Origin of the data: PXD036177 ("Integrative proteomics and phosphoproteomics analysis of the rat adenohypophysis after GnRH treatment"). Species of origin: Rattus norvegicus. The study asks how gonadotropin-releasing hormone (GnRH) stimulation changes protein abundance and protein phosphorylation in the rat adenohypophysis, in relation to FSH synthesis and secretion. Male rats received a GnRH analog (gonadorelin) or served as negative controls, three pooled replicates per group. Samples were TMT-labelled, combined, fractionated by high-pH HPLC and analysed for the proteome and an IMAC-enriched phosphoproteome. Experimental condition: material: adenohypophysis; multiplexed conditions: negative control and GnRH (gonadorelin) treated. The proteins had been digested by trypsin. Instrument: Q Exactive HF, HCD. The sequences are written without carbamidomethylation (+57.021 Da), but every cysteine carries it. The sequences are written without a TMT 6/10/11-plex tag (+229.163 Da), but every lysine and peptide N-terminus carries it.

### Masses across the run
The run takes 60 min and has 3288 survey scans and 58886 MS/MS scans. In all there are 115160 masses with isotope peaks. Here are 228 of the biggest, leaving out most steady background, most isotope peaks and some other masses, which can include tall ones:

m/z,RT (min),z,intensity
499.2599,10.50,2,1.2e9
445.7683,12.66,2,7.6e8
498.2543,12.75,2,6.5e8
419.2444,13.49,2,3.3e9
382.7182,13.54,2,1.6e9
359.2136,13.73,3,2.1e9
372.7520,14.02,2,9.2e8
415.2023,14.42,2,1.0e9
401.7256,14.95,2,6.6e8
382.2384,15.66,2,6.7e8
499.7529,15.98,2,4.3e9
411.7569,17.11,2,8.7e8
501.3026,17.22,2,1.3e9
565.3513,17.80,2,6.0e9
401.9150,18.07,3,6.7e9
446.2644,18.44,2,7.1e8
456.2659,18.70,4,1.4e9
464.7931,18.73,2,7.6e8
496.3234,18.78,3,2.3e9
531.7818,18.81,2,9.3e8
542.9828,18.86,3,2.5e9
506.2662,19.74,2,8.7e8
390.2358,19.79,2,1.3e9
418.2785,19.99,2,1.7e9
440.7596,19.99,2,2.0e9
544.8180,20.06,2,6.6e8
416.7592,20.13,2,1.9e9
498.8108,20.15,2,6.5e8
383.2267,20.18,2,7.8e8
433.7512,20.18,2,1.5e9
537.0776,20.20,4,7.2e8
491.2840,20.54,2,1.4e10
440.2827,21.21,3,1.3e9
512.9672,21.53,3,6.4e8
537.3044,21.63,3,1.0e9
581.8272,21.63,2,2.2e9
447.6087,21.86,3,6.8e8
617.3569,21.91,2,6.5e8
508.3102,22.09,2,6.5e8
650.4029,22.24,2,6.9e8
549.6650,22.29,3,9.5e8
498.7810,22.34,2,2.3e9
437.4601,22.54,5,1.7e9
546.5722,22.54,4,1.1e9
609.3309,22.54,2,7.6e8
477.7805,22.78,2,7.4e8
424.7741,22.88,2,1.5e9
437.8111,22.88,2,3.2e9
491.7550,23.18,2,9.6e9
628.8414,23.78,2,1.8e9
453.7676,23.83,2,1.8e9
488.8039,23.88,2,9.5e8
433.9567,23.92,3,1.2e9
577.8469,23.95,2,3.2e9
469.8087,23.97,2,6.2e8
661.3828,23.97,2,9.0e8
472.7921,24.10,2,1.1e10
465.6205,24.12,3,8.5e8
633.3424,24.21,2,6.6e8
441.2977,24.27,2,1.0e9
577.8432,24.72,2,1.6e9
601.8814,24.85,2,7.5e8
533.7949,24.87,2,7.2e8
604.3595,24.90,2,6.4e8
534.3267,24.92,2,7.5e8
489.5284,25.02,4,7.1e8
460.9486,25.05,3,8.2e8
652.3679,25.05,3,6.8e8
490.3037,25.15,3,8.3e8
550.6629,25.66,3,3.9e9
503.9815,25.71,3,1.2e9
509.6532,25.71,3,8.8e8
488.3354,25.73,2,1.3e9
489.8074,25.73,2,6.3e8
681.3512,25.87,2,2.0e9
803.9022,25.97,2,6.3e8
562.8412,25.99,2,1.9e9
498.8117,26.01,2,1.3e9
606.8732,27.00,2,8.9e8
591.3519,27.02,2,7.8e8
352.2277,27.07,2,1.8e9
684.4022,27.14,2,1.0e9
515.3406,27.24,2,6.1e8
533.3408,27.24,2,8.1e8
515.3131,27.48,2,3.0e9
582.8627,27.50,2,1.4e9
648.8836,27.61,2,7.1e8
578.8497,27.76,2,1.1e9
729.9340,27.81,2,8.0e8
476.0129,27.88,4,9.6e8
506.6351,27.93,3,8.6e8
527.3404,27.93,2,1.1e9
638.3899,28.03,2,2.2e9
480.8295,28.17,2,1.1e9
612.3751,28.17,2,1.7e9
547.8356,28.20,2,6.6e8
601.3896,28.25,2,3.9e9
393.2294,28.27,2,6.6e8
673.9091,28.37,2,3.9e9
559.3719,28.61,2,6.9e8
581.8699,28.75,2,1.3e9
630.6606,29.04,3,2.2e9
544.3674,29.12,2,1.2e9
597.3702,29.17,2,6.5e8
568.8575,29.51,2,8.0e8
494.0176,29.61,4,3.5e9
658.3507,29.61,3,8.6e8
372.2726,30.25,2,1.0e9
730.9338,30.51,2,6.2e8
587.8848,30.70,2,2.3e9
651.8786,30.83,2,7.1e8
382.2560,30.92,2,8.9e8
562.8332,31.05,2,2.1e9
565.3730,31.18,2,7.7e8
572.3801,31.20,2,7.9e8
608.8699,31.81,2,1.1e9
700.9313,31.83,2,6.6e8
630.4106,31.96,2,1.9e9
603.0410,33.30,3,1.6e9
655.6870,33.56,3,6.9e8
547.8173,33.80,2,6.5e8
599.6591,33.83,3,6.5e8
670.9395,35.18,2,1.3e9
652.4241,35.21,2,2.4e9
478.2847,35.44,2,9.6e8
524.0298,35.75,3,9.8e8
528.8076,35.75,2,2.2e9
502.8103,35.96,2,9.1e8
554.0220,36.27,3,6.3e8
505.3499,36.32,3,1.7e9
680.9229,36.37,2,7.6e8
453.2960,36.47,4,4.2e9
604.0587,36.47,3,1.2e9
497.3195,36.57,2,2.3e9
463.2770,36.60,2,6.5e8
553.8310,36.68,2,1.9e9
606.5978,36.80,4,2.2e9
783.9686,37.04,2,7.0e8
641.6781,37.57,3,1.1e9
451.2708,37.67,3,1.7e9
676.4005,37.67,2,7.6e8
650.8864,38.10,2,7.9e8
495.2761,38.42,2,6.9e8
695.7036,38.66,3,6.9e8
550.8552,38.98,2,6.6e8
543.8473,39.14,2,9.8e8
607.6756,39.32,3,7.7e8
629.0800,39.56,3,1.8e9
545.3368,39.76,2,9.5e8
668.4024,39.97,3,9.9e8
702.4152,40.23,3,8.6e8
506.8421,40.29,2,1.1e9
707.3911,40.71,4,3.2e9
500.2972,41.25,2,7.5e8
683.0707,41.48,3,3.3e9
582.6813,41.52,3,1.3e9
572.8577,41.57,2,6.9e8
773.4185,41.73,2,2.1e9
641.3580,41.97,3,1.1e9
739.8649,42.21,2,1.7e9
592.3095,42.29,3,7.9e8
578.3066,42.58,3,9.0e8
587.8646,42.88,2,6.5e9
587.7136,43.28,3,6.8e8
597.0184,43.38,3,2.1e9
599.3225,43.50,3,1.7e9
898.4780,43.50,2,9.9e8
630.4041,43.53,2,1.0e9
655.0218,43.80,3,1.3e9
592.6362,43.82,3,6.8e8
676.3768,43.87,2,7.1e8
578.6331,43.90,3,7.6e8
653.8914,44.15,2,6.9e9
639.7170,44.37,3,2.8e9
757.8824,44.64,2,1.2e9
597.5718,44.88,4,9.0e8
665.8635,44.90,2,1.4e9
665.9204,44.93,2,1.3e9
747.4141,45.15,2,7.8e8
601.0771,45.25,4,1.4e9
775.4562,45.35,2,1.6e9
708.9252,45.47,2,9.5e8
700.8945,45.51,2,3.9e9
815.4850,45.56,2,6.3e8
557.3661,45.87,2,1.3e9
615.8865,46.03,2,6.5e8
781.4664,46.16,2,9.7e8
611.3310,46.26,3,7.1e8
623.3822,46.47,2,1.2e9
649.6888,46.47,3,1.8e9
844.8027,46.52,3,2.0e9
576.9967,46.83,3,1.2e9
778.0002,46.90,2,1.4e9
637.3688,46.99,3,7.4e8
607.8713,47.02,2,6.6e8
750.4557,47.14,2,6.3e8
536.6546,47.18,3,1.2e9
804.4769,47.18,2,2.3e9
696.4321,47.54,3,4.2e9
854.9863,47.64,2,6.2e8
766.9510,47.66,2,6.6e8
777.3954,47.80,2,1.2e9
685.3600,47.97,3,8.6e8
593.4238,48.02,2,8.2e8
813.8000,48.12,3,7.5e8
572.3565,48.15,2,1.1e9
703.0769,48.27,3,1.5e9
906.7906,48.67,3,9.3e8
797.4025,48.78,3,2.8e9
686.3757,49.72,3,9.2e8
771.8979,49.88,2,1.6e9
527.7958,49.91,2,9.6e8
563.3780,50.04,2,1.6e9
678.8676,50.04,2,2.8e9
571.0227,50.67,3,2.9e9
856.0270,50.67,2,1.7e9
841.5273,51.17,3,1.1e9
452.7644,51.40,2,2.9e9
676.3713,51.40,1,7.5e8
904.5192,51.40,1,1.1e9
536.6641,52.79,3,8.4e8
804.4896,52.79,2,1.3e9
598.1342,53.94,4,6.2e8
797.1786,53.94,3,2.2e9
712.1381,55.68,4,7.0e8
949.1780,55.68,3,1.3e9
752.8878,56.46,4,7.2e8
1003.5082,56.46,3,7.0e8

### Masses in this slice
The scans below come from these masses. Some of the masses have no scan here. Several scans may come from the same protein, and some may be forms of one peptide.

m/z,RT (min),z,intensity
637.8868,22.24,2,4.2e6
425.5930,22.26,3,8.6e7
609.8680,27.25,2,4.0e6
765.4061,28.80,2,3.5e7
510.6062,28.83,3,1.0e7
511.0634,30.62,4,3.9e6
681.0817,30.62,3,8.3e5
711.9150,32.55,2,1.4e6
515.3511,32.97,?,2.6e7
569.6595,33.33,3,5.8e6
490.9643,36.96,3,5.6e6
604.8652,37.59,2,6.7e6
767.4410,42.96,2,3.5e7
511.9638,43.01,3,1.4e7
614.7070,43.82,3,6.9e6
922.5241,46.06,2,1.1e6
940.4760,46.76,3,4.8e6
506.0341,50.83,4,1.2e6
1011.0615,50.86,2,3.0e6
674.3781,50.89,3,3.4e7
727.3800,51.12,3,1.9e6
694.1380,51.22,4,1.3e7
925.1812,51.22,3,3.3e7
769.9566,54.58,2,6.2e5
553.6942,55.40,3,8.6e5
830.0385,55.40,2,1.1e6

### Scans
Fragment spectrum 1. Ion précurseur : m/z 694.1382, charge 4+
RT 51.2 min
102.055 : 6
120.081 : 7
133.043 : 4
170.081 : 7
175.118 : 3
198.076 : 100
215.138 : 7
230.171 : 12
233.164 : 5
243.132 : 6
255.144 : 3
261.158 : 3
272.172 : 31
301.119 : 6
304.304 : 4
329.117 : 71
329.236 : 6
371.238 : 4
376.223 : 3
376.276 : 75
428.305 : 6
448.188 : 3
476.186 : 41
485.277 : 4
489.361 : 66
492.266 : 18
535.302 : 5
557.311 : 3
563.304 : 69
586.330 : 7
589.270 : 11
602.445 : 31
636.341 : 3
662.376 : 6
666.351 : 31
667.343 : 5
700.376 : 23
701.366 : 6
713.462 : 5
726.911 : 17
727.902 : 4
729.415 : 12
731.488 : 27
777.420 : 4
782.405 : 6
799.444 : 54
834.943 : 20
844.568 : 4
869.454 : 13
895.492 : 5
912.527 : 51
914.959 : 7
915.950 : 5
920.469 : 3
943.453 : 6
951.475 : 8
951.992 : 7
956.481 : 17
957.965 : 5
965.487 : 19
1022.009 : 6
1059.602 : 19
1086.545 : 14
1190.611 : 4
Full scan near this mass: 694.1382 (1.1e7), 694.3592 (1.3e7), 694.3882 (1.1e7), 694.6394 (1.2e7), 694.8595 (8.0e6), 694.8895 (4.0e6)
Possible identities:
1. VVWDLDRPLETDCTLELLK | 99%
Fragment matches: 102.055 -> imm E; 133.043 -> imm C(cam); 230.171 -> tag ion; 329.236 -> b1+; 376.276 -> y1+; 428.305 -> b2+; 489.361 -> y2+; 557.311 -> b7++; 602.445 -> y3+; 662.376 -> b9++; 713.462 -> y4-H2O+; 726.911 -> b10++; 729.415 -> b4+; 731.488 -> y4+; 777.420 -> b11++; 834.943 -> b12++; 844.568 -> y5+; 914.959 -> b13++; 956.481 -> b14-H2O++; 965.487 -> b14++; 1022.009 -> b15++; 1086.545 -> b16++; 1190.611 -> b18-H2O++

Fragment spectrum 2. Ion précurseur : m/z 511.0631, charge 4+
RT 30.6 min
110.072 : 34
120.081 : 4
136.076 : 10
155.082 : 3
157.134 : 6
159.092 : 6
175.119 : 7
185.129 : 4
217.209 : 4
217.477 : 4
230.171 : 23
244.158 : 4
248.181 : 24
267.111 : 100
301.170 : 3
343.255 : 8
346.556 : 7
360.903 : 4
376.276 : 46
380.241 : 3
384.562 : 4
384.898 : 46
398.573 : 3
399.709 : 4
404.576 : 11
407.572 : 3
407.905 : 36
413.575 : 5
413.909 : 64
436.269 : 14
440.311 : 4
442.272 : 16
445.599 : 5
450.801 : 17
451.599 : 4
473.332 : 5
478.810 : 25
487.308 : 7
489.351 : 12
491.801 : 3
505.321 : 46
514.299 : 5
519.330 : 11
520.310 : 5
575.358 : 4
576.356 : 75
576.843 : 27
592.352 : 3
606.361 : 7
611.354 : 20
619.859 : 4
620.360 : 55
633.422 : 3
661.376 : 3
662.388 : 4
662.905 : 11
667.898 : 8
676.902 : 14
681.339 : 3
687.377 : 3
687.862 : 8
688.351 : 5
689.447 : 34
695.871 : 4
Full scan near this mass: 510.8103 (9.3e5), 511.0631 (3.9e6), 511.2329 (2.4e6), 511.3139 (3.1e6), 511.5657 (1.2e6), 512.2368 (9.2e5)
Possible identities:
1. LKAEHDSILAEK | 99%
Fragment matches: 110.072 -> imm H; 157.134 -> int LA-CO; 185.129 -> int LA; 230.171 -> tag ion; 244.158 -> y2-H2O++; 267.111 -> int EH; 343.255 -> b1+; 346.556 -> b5+++; 376.276 -> y1+; 384.898 -> b6+++; 413.909 -> b7+++; 450.801 -> b4++; 451.599 -> b8+++; 487.308 -> y2-H2O+; 505.321 -> y2+; 519.330 -> b5++; 576.356 -> y3+; 576.843 -> b6++; 611.354 -> b7-H2O++; 620.360 -> b7++; 667.898 -> b8-H2O++; 676.902 -> b8++; 689.447 -> y4+

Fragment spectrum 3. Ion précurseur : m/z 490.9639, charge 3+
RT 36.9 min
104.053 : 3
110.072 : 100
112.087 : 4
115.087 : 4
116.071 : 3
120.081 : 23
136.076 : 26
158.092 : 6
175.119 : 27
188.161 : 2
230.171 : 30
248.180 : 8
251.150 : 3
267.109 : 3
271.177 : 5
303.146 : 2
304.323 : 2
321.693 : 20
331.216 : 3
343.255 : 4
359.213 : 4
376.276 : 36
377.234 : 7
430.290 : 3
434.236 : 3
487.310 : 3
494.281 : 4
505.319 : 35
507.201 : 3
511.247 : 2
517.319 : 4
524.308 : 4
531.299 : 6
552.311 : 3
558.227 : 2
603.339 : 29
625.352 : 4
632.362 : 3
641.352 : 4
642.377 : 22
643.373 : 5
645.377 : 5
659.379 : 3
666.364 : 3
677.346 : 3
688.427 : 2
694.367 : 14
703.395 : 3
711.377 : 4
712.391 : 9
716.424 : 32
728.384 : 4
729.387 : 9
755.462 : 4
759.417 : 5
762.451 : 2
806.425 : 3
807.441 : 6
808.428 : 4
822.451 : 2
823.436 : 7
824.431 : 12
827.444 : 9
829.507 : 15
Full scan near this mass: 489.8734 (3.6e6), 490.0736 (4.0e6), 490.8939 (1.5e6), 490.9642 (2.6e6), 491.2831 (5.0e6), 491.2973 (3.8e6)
Possible identities:
1. EMLLLHEK | 99%
Fragment matches: 104.053 -> imm M; 110.072 -> imm H; 230.171 -> tag ion; 251.150 -> int LH; 267.109 -> int HE; 321.693 -> y3++; 331.216 -> a1+; 359.213 -> b1+; 376.276 -> y1+; 487.310 -> y2-H2O+; 505.319 -> y2+; 603.339 -> b3+; 625.352 -> y3-NH3+; 642.377 -> y3+; 688.427 -> a4+; 716.424 -> b4+; 755.462 -> y4+; 829.507 -> b5+

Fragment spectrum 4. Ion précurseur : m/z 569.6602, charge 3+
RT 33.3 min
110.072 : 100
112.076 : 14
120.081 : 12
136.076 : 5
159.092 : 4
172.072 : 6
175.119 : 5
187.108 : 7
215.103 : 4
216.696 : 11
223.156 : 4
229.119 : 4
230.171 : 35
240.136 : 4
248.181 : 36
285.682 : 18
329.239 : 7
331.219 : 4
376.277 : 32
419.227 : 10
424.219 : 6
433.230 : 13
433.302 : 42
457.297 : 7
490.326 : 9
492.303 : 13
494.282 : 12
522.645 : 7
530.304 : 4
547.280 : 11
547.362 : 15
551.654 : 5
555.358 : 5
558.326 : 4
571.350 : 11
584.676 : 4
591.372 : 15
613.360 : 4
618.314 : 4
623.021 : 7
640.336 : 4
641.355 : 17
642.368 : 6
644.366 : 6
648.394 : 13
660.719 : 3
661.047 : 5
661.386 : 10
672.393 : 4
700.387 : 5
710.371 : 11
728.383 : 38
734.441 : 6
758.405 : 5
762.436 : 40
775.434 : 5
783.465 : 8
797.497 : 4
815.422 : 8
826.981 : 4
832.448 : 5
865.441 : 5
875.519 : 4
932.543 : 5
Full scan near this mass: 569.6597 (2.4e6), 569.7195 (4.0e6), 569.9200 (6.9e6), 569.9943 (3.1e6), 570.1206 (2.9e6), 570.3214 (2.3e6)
Possible identities:
1. VYVGNLGNNGNK | 99%
Fragment matches: 136.076 -> imm Y; 230.171 -> tag ion; 329.239 -> b1+; 376.277 -> y1+; 492.303 -> b2+; 591.372 -> b3+; 648.394 -> b4+; 661.386 -> y4+; 734.441 -> a5+; 758.405 -> y5-NH3+; 762.436 -> b5+; 775.434 -> y5+; 815.422 -> y6-NH3+; 832.448 -> y6+; 875.519 -> b6+; 932.543 -> b7+

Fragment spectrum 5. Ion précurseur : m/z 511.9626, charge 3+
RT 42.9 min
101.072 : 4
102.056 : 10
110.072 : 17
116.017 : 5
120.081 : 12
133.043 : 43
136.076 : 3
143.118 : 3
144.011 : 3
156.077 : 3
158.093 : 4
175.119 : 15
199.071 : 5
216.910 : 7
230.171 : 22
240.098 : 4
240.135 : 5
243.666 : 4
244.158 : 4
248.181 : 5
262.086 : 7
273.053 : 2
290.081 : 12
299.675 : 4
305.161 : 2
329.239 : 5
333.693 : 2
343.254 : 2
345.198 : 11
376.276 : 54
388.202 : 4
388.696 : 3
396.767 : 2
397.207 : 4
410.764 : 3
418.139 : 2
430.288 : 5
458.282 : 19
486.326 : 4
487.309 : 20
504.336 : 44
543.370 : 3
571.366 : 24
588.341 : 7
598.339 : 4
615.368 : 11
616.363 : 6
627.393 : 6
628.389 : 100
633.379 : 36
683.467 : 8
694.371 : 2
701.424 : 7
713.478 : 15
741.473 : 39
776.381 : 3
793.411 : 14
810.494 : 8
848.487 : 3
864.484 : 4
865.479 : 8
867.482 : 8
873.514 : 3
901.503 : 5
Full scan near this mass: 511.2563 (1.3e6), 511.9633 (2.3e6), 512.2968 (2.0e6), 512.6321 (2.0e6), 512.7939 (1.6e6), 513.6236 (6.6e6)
Possible identities:
1. DLLGLCEQK | 99%
Fragment matches: 101.072 -> imm Q; 102.056 -> imm E; 133.043 -> imm C(cam); 230.171 -> tag ion; 244.158 -> y2-NH3++; 262.086 -> int CE-CO; 290.081 -> int CE; 345.198 -> b1+; 376.276 -> y1+; 388.202 -> y4-H2O++; 388.696 -> y4-NH3++; 397.207 -> y4++; 418.139 -> int CEQ; 430.288 -> a2+; 458.282 -> b2+; 486.326 -> y2-H2O+; 487.309 -> y2-NH3+; 504.336 -> y2+; 543.370 -> a3+; 571.366 -> b3+; 615.368 -> y3-H2O+; 628.389 -> b4+; 633.379 -> y3+; 713.478 -> a5+; 741.473 -> b5+; 776.381 -> y4-NH3+; 793.411 -> y4+; 873.514 -> a6+; 901.503 -> b6+

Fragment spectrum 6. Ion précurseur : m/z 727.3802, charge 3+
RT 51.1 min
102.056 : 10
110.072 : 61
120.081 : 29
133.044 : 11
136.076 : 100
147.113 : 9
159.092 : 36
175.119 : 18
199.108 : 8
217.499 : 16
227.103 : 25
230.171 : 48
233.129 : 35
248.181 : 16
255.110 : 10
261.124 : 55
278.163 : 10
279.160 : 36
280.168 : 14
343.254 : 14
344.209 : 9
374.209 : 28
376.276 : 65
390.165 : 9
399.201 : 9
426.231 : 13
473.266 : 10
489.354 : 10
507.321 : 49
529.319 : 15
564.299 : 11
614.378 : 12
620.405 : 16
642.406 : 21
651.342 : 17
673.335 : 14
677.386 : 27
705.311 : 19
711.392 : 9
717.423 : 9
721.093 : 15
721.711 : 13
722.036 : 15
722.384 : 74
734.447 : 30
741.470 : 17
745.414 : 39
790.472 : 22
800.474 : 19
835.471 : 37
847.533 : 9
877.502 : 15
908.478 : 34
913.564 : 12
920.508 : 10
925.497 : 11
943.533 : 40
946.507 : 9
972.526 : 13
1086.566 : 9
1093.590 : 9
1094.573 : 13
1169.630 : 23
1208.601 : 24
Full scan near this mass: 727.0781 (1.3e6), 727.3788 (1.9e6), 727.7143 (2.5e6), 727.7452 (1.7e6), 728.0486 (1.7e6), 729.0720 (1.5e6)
Possible identities:
1. ICLEYWNHLAAELYR | 99%
Fragment matches: 102.056 -> imm E; 110.072 -> imm H; 133.044 -> imm C(cam); 136.076 -> imm Y; 159.092 -> imm W; 175.119 -> y1+; 230.171 -> tag ion; 343.254 -> b1+; 651.342 -> y5+; 673.335 -> b8++; 717.423 -> a4+; 721.711 -> p-NH3+++; 722.384 -> y6+; 745.414 -> b4+; 835.471 -> y7+; 908.478 -> b5+; 972.526 -> y8+; 1086.566 -> y9+; 1208.601 -> b7+

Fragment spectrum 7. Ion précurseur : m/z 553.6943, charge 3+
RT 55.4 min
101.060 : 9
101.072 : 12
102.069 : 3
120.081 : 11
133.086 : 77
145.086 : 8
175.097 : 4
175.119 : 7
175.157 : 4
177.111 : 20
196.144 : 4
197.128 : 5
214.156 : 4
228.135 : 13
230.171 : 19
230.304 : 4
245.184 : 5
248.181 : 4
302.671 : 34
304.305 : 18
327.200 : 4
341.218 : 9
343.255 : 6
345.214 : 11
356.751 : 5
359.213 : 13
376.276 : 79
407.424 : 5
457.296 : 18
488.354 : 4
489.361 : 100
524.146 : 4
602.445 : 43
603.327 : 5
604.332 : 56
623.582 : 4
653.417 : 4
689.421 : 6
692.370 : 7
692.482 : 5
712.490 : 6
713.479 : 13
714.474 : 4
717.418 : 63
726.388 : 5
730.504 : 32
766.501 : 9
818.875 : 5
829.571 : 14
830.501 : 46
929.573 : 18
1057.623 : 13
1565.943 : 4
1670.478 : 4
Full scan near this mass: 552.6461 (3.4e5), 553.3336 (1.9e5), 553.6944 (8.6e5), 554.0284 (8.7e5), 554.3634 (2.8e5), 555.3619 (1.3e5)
Possible identities:
1. LNM[+15.9949]ILVQILK | 99%
Fragment matches: 101.072 -> imm Q; 228.135 -> int VQ; 230.171 -> tag ion; 245.184 -> y2++; 341.218 -> int LVQ; 343.255 -> b1+; 376.276 -> y1+; 457.296 -> b2+; 489.361 -> y2+; 602.445 -> y3+; 604.332 -> b3+; 653.417 -> b4-CH4SO+; 689.421 -> a4+; 712.490 -> y4-H2O+; 713.479 -> y4-NH3+; 717.418 -> b4+; 730.504 -> y4+; 766.501 -> b5-CH4SO+; 829.571 -> y5+; 830.501 -> b5+; 929.573 -> b6+; 1057.623 -> b7+

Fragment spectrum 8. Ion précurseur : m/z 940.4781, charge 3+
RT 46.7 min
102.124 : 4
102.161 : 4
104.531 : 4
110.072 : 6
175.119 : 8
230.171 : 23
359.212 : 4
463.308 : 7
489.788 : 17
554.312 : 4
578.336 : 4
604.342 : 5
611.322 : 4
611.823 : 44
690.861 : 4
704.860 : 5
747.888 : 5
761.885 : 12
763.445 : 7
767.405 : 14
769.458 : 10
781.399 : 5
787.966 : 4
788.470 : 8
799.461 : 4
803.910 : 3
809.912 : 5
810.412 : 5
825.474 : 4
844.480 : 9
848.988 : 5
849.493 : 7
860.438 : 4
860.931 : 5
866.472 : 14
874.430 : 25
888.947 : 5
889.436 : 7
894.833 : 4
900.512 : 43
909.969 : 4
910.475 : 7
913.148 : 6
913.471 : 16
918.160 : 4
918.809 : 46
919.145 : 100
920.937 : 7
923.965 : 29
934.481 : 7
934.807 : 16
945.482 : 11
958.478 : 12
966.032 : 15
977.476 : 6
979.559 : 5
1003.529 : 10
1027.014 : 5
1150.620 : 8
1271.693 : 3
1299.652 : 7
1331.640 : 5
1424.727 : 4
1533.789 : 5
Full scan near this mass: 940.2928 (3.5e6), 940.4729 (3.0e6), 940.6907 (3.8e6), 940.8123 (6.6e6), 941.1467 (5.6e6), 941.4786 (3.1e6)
Possible identities:
1. EFKDEDWNM[+15.9949]GNIVYTLTNR | 99%
Fragment matches: 175.119 -> y1+; 230.171 -> tag ion; 359.212 -> b1+; 489.788 -> b4++; 554.312 -> b5++; 604.342 -> y5+; 611.823 -> b6++; 704.860 -> b7++; 761.885 -> b8++; 767.405 -> y6+; 866.472 -> y7+; 919.145 -> p-CH4SO+++; 920.937 -> b11++; 934.481 -> p-H2O+++; 934.807 -> p-NH3+++; 977.476 -> b12++; 979.559 -> y8+; 1027.014 -> b13++; 1150.620 -> y10+; 1533.789 -> y13-CH4SO+

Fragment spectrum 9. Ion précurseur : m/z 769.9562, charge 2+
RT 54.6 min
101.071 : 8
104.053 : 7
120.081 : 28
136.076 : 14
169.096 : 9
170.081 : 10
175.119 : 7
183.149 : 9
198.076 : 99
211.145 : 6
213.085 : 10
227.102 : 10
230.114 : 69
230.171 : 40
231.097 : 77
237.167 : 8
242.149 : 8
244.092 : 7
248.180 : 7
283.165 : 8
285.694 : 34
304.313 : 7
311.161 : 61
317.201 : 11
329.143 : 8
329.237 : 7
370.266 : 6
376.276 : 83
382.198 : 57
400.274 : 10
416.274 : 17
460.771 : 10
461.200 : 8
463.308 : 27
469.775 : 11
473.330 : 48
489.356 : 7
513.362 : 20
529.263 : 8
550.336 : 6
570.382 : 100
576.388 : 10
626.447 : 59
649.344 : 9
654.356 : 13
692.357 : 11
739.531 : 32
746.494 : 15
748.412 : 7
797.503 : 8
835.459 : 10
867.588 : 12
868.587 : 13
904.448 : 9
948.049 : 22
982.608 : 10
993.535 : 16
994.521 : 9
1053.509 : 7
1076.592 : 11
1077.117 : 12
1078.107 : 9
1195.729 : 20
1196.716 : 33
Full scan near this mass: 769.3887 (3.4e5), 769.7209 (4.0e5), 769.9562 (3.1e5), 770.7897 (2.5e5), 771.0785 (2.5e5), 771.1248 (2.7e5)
Possible identities:
1. VALILQN[+0.9840]VDLPN | 80%
2. VALILQ[+0.9840]NVDLPN | 10%
3. VALILQNVDLPN[+0.9840] | 10%
Localization is not certain.
Fragment matches (best match): 101.071 -> imm Q; 213.085 -> y2-NH3+; 230.114 -> y2+; 230.171 -> tag ion; 329.237 -> b1+; 400.274 -> b2+; 513.362 -> b3+; 626.447 -> b4+; 739.531 -> b5+; 867.588 -> b6+; 868.587 -> b6+ M+1; 982.608 -> b7+; 1196.716 -> b9+

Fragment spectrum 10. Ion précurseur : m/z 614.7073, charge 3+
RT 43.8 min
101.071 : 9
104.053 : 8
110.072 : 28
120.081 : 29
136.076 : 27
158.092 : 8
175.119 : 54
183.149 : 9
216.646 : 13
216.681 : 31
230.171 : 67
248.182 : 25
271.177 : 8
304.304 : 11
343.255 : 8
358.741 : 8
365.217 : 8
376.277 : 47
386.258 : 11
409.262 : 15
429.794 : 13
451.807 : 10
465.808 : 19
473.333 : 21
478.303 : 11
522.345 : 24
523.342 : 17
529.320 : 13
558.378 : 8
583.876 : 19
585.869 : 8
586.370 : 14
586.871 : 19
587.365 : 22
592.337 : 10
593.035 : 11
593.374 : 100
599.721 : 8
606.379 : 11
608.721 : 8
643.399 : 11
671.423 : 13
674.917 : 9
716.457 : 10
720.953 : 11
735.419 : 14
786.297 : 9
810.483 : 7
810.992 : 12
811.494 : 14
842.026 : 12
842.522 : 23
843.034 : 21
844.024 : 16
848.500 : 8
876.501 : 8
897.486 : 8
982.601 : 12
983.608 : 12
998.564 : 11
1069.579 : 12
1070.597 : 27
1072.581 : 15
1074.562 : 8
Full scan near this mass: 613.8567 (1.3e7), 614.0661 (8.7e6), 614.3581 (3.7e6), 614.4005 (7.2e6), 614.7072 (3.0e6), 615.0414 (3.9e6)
Possible identities:
1. KETLLEM[+15.9949]FK | 99%
Fragment matches: 104.053 -> imm M; 120.081 -> imm F; 230.171 -> tag ion; 358.741 -> b2++; 376.277 -> y1+; 409.262 -> b3++; 465.808 -> b4++; 522.345 -> b5++; 523.342 -> y2+; 586.871 -> b6++; 593.374 -> p-CH4SO+++; 606.379 -> y3-CH4SO+; 716.457 -> b2+; 735.419 -> y4-CH4SO+

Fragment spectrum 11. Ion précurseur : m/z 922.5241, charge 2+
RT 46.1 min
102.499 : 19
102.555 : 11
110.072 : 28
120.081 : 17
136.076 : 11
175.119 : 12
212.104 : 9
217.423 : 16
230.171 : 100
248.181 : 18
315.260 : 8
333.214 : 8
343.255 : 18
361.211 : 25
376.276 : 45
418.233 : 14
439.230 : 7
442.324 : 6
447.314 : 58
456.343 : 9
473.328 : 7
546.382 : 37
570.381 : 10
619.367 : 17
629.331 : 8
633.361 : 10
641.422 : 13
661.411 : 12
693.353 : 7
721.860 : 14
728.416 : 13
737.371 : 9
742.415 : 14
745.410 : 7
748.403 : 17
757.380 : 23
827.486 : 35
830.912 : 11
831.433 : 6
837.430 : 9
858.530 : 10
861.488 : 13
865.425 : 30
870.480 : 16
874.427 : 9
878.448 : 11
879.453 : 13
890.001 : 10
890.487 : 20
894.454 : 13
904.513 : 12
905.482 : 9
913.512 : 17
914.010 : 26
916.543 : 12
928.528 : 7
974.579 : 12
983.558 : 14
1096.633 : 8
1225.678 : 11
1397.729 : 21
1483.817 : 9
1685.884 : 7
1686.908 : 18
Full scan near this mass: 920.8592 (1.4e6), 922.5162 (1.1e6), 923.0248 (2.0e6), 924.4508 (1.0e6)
Possible identities:
1. MGPNLQLIEGDAK | 99%
Fragment matches: 230.171 -> tag ion; 333.214 -> a1+; 361.211 -> b1+; 376.276 -> y1+; 418.233 -> b2+; 447.314 -> y2+; 619.367 -> y4+; 629.331 -> b4+; 742.415 -> b5+; 748.403 -> y5+; 861.488 -> y6+; 870.480 -> b6+; 913.512 -> p-H2O++; 914.010 -> p-NH3++; 974.579 -> y7+; 983.558 -> b7+; 1096.633 -> b8+; 1225.678 -> b9+; 1397.729 -> b11+; 1483.817 -> y12+

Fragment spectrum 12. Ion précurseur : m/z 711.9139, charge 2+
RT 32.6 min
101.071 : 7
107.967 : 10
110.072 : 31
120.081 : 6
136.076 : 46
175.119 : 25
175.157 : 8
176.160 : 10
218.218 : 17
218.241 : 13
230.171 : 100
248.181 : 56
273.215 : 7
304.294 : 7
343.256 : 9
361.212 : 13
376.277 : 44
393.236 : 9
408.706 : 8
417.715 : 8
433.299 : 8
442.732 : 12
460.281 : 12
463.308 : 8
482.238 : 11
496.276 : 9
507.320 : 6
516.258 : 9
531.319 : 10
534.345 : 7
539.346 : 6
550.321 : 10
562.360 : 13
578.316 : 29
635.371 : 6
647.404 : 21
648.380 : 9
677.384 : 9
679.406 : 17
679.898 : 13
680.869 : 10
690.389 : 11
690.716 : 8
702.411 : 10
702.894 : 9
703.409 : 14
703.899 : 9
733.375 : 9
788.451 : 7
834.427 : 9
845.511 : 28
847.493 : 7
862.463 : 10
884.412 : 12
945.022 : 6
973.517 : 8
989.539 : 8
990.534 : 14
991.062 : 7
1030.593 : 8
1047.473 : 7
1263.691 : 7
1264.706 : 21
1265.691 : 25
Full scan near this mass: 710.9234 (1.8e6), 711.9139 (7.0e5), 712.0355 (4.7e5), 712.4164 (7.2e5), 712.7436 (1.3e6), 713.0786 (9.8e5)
Possible identities:
1. YGQPIQMK | 98%
Fragment matches: 101.071 -> imm Q; 136.076 -> imm Y; 230.171 -> tag ion; 376.277 -> y1+; 393.236 -> b1+; 507.320 -> y2+; 550.321 -> a3+; 578.316 -> b3+; 635.371 -> y3+; 703.409 -> p-NH3++; 788.451 -> b5+; 845.511 -> y5+; 1030.593 -> y7+

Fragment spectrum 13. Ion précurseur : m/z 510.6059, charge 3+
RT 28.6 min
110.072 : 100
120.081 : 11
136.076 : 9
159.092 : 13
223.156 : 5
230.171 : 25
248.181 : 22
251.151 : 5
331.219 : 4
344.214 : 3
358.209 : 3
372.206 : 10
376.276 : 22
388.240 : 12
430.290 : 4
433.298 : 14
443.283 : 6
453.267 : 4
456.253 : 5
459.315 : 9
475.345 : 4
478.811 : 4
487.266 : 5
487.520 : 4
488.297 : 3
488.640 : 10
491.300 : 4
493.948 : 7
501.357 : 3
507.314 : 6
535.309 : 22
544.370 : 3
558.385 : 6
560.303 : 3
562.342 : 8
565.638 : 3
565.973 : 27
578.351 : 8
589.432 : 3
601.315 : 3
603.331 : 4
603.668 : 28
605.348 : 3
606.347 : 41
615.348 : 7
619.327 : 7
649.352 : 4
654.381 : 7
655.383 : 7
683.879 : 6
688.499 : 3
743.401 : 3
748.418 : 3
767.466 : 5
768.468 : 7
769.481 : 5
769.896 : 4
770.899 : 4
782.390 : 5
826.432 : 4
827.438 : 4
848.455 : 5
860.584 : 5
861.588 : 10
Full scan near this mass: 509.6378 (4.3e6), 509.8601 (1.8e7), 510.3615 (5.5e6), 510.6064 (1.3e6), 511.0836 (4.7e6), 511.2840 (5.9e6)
Possible identities:
1. NSSTYWEGK | 99%
Fragment matches: 136.076 -> imm Y; 159.092 -> imm W; 230.171 -> tag ion; 344.214 -> b1+; 376.276 -> y1+; 433.298 -> y2+; 562.342 -> y3+; 601.315 -> b4-H2O+; 619.327 -> b4+; 748.418 -> y4+; 782.390 -> b5+

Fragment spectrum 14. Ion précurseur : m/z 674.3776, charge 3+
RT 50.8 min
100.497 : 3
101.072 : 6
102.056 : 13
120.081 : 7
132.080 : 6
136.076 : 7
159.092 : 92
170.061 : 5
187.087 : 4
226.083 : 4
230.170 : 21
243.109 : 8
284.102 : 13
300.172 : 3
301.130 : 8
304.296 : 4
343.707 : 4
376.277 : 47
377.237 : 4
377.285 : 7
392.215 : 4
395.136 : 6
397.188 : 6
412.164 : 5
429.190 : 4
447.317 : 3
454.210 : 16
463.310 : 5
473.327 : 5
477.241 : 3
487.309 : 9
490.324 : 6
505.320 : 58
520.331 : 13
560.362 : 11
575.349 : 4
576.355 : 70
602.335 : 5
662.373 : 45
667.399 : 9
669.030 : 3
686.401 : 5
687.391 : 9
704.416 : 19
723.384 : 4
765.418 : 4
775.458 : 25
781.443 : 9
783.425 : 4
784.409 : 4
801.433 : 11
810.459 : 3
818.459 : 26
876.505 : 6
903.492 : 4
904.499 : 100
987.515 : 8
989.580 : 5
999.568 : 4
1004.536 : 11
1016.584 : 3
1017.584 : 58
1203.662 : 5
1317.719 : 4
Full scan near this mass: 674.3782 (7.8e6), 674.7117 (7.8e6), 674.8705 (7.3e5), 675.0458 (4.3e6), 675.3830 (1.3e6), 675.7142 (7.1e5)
Possible identities:
1. FLGDIEIWNQAEK | 99%
Fragment matches: 101.072 -> imm Q; 102.056 -> imm E; 120.081 -> imm F; 159.092 -> imm W; 230.170 -> tag ion; 243.109 -> int NQ; 300.172 -> int IW; 301.130 -> int WN; 343.707 -> y4-H2O++; 376.277 -> y1+; 377.237 -> b1+; 429.190 -> int WNQ; 487.309 -> y2-H2O+; 490.324 -> b2+; 505.320 -> y2+; 576.355 -> y3+; 662.373 -> b4+; 686.401 -> y4-H2O+; 687.391 -> y4-NH3+; 704.416 -> y4+; 775.458 -> b5+; 801.433 -> y5-NH3+; 818.459 -> y5+; 876.505 -> a6+; 904.499 -> b6+; 987.515 -> y6-NH3+; 999.568 -> b7-H2O+; 1004.536 -> y6+; 1017.584 -> b7+; 1203.662 -> b8+

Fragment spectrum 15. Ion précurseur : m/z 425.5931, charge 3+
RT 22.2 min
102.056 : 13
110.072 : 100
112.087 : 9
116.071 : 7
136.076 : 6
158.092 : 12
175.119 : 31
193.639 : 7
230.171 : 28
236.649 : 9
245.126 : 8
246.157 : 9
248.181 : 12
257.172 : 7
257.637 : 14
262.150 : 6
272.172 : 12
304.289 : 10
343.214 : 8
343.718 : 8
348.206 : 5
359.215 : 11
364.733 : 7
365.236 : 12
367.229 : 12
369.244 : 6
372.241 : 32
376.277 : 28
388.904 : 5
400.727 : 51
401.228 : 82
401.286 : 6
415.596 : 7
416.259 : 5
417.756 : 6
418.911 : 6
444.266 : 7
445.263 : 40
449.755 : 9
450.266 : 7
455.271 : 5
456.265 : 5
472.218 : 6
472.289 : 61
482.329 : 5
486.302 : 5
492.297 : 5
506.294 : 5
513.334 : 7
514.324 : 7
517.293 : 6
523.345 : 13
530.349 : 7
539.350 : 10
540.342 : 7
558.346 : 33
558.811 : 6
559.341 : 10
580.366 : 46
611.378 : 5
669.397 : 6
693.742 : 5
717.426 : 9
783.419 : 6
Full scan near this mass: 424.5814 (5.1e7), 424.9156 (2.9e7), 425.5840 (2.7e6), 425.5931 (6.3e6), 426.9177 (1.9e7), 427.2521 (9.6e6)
Possible identities:
1. NTIHGFK | 98%
Fragment matches: 110.072 -> imm H; 230.171 -> tag ion; 348.206 -> b4++; 359.215 -> y4++; 376.277 -> y1+; 445.263 -> b2+; 523.345 -> y2+; 530.349 -> a3+; 558.346 -> b3+; 580.366 -> y3+; 717.426 -> y4+

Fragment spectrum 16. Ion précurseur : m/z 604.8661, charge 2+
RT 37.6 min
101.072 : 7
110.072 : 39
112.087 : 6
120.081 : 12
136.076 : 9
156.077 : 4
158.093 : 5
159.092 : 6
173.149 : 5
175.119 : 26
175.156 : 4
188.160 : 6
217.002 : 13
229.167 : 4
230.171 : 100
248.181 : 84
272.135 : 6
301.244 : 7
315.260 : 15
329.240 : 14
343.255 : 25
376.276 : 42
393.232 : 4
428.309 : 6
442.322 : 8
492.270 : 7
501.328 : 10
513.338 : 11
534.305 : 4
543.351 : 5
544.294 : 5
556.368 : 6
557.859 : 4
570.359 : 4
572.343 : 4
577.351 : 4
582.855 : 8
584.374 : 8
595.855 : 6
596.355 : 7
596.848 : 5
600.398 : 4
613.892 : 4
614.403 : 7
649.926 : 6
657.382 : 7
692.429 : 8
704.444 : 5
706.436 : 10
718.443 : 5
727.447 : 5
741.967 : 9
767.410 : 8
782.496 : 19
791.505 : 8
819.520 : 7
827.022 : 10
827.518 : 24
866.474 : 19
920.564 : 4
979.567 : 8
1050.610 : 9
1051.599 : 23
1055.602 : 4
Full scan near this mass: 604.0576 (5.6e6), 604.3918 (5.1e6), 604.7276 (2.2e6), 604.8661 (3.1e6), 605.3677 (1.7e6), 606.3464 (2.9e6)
Relative to scan 8, the neutral mass is about 1610.69 Da lighter. Recurring here: that scan's y1+, y6+ and y7+.
Possible identities:
1. IVYTLTNR | 99%
Fragment matches: 112.087 -> imm R-NH3; 136.076 -> imm Y; 158.093 -> y1-NH3+; 175.119 -> y1+; 230.171 -> tag ion; 272.135 -> y2-NH3+; 315.260 -> a1+; 343.255 -> b1+; 442.322 -> b2+; 595.855 -> p-H2O++; 596.355 -> p-NH3++; 706.436 -> b4+; 767.410 -> y6+; 819.520 -> b5+; 866.474 -> y7+; 920.564 -> b6+

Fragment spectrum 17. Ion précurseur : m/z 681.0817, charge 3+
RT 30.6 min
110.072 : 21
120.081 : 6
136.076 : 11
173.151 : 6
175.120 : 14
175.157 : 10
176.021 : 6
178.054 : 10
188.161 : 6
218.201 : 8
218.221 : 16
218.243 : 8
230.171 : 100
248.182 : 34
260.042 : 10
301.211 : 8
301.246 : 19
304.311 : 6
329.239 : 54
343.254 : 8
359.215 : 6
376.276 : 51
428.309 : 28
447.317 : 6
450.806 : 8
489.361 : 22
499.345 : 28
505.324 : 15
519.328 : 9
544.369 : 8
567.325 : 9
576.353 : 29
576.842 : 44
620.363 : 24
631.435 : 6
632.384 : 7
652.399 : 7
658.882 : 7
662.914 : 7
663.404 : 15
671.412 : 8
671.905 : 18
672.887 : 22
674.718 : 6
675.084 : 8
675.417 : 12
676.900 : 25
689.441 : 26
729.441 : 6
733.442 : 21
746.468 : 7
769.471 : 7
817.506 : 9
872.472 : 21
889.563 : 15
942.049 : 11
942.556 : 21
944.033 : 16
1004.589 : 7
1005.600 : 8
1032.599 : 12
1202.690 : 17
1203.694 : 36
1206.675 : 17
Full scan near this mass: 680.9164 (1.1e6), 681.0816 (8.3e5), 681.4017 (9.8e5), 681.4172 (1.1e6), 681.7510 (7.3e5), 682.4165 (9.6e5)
The same neutral mass as scan 2, at another charge and at about the same time. The peaks in common include scan 2's b5++, b6++, b7++, b8++, y1+, y2+, y3+ and y4+.
Possible identities:
1. LKAEHDSILAEK | 99%
Fragment matches: 110.072 -> imm H; 230.171 -> tag ion; 343.254 -> b1+; 376.276 -> y1+; 450.806 -> b4++; 505.324 -> y2+; 519.328 -> b5++; 576.353 -> y3+; 576.842 -> b6++; 620.363 -> b7++; 675.084 -> p-H2O+++; 675.417 -> p-H2O+++ M+1; 676.900 -> b8++; 689.441 -> y4+; 733.442 -> b9++; 889.563 -> y6+; 1004.589 -> y7+; 1005.600 -> y7+ M+1

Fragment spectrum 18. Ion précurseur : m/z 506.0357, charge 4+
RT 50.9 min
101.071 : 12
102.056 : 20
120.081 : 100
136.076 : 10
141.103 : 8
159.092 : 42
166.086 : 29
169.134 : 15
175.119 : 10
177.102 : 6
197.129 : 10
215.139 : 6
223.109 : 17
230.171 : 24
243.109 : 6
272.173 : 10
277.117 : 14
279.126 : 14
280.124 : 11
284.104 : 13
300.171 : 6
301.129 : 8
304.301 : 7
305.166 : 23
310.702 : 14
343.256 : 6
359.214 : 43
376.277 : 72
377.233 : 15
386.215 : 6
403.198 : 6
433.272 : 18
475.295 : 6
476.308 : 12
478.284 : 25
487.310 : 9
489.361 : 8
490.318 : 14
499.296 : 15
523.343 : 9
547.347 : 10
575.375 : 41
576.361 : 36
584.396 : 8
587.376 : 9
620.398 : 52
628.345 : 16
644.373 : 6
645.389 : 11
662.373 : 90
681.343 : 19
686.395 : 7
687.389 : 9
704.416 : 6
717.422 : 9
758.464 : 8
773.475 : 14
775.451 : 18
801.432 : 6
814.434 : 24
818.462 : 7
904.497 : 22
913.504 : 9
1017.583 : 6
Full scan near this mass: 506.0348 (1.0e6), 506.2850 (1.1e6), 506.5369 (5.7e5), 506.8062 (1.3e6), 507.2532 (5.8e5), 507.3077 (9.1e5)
Same neutral mass as scan 14, at another charge and at about the same time. The peaks in common include that scan's b4+, b5+, b6+, b7+, y1+, y3+, y4+ and y5+.
Possible identities:
1. FLGDIEIWNQAEK | 99%
Fragment matches: 101.071 -> imm Q; 102.056 -> imm E; 120.081 -> imm F; 159.092 -> imm W; 230.171 -> tag ion; 243.109 -> int NQ; 300.171 -> int IW; 301.129 -> int WN; 376.277 -> y1+; 377.233 -> b1+; 487.310 -> y2-H2O+; 490.318 -> b2+; 547.347 -> b3+; 576.361 -> y3+; 644.373 -> b4-H2O+; 662.373 -> b4+; 686.395 -> y4-H2O+; 687.389 -> y4-NH3+; 704.416 -> y4+; 775.451 -> b5+; 801.432 -> y5-NH3+; 814.434 -> y12-NH3++; 818.462 -> y5+; 904.497 -> b6+; 1017.583 -> b7+

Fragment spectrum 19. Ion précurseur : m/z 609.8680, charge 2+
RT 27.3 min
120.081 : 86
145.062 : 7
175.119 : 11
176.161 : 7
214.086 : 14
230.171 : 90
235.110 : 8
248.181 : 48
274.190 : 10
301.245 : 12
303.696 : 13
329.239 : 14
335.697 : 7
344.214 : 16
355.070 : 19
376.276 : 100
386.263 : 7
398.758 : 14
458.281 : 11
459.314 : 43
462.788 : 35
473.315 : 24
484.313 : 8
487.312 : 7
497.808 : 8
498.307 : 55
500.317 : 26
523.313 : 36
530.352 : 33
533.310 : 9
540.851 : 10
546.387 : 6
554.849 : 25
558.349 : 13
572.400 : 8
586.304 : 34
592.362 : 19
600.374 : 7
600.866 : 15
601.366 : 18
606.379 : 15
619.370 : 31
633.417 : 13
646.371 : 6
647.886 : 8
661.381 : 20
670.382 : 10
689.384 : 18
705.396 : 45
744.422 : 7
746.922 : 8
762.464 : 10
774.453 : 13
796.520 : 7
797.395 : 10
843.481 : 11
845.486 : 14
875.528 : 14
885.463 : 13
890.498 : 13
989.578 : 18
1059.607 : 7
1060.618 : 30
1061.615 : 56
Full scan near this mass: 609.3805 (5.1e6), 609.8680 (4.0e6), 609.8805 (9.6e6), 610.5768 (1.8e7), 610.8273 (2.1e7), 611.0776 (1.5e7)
Possible identities:
1. VGTAMPGK | 99%
Fragment matches: 230.171 -> tag ion; 301.245 -> a1+; 329.239 -> b1+; 376.276 -> y1+; 386.263 -> b2+; 459.314 -> a3+; 487.312 -> b3+; 530.352 -> y3+; 558.349 -> b4+; 600.866 -> p-H2O++; 601.366 -> p-NH3++; 661.381 -> y4+; 689.384 -> b5+; 890.498 -> y7+

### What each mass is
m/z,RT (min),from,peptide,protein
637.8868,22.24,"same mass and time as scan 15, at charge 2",NTIHGFK,Hspa4l
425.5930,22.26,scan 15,NTIHGFK,Hspa4l
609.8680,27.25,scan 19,VGTAMPGK,Gbe1
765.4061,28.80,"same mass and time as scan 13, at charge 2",NSSTYWEGK,Tars1
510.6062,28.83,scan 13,NSSTYWEGK,Tars1
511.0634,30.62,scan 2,LKAEHDSILAEK,Tars1
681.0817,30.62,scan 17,LKAEHDSILAEK,Tars1
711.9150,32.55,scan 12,YGQPIQMK,Hspa4l
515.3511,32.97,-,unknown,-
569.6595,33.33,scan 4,VYVGNLGNNGNK,Srsf3
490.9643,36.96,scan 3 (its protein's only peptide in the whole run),EMLLLHEK,Bloc1s6 (rests on one peptide)
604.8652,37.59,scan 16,IVYTLTNR,Gbe1
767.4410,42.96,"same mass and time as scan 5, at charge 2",DLLGLCEQK,Xpo1
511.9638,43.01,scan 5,DLLGLCEQK,Xpo1
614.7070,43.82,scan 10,KETLLEM[+15.9949]FK,Tars1
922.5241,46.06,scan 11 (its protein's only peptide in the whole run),MGPNLQLIEGDAK,Cog4 (rests on one peptide)
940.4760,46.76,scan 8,EFKDEDWNM[+15.9949]GNIVYTLTNR,Gbe1
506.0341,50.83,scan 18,FLGDIEIWNQAEK,Tars1
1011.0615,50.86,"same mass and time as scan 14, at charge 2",FLGDIEIWNQAEK,Tars1
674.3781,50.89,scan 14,FLGDIEIWNQAEK,Tars1
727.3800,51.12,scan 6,ICLEYWNHLAAELYR,Xpo1
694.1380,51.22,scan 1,VVWDLDRPLETDCTLELLK,Tars1
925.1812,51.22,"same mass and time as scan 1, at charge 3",VVWDLDRPLETDCTLELLK,Tars1
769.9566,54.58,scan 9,VALILQN[+0.9840]VDLPN (site uncertain),Gbe1
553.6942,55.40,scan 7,LNM[+15.9949]ILVQILK,Xpo1
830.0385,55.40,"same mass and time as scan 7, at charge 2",LNM[+15.9949]ILVQILK,Xpo1

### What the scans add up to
- Scans 1, 2, 10, 13, 14, 17 and 18: 5 peptides of Threonine--tRNA ligase 1, cytoplasmic (Tars1, Q5XHY5). These scans cover residues 36-47, 97-115, 195-203, 252-260 and 477-489 of its 695 residues.
- Scans 5, 6 and 7: 3 peptides of Exportin-1 (Xpo1, Q80U96). These scans cover residues 130-139, 368-382 and 523-531 of its 1071 residues.
- Scans 8, 9, 16 and 19: 4 peptides of 1,4-alpha-glucan branching enzyme (Gbe1, A0A0G2JTB2). These scans cover residues 449-467, 663-670 and 716-727 of its 727 residues.
- Scans 12 and 15: 2 peptides of Heat shock 70 kDa protein 4L (Hspa4l, F7F2F3). These scans cover residues 241-247 and 863-870 of its 1017 residues.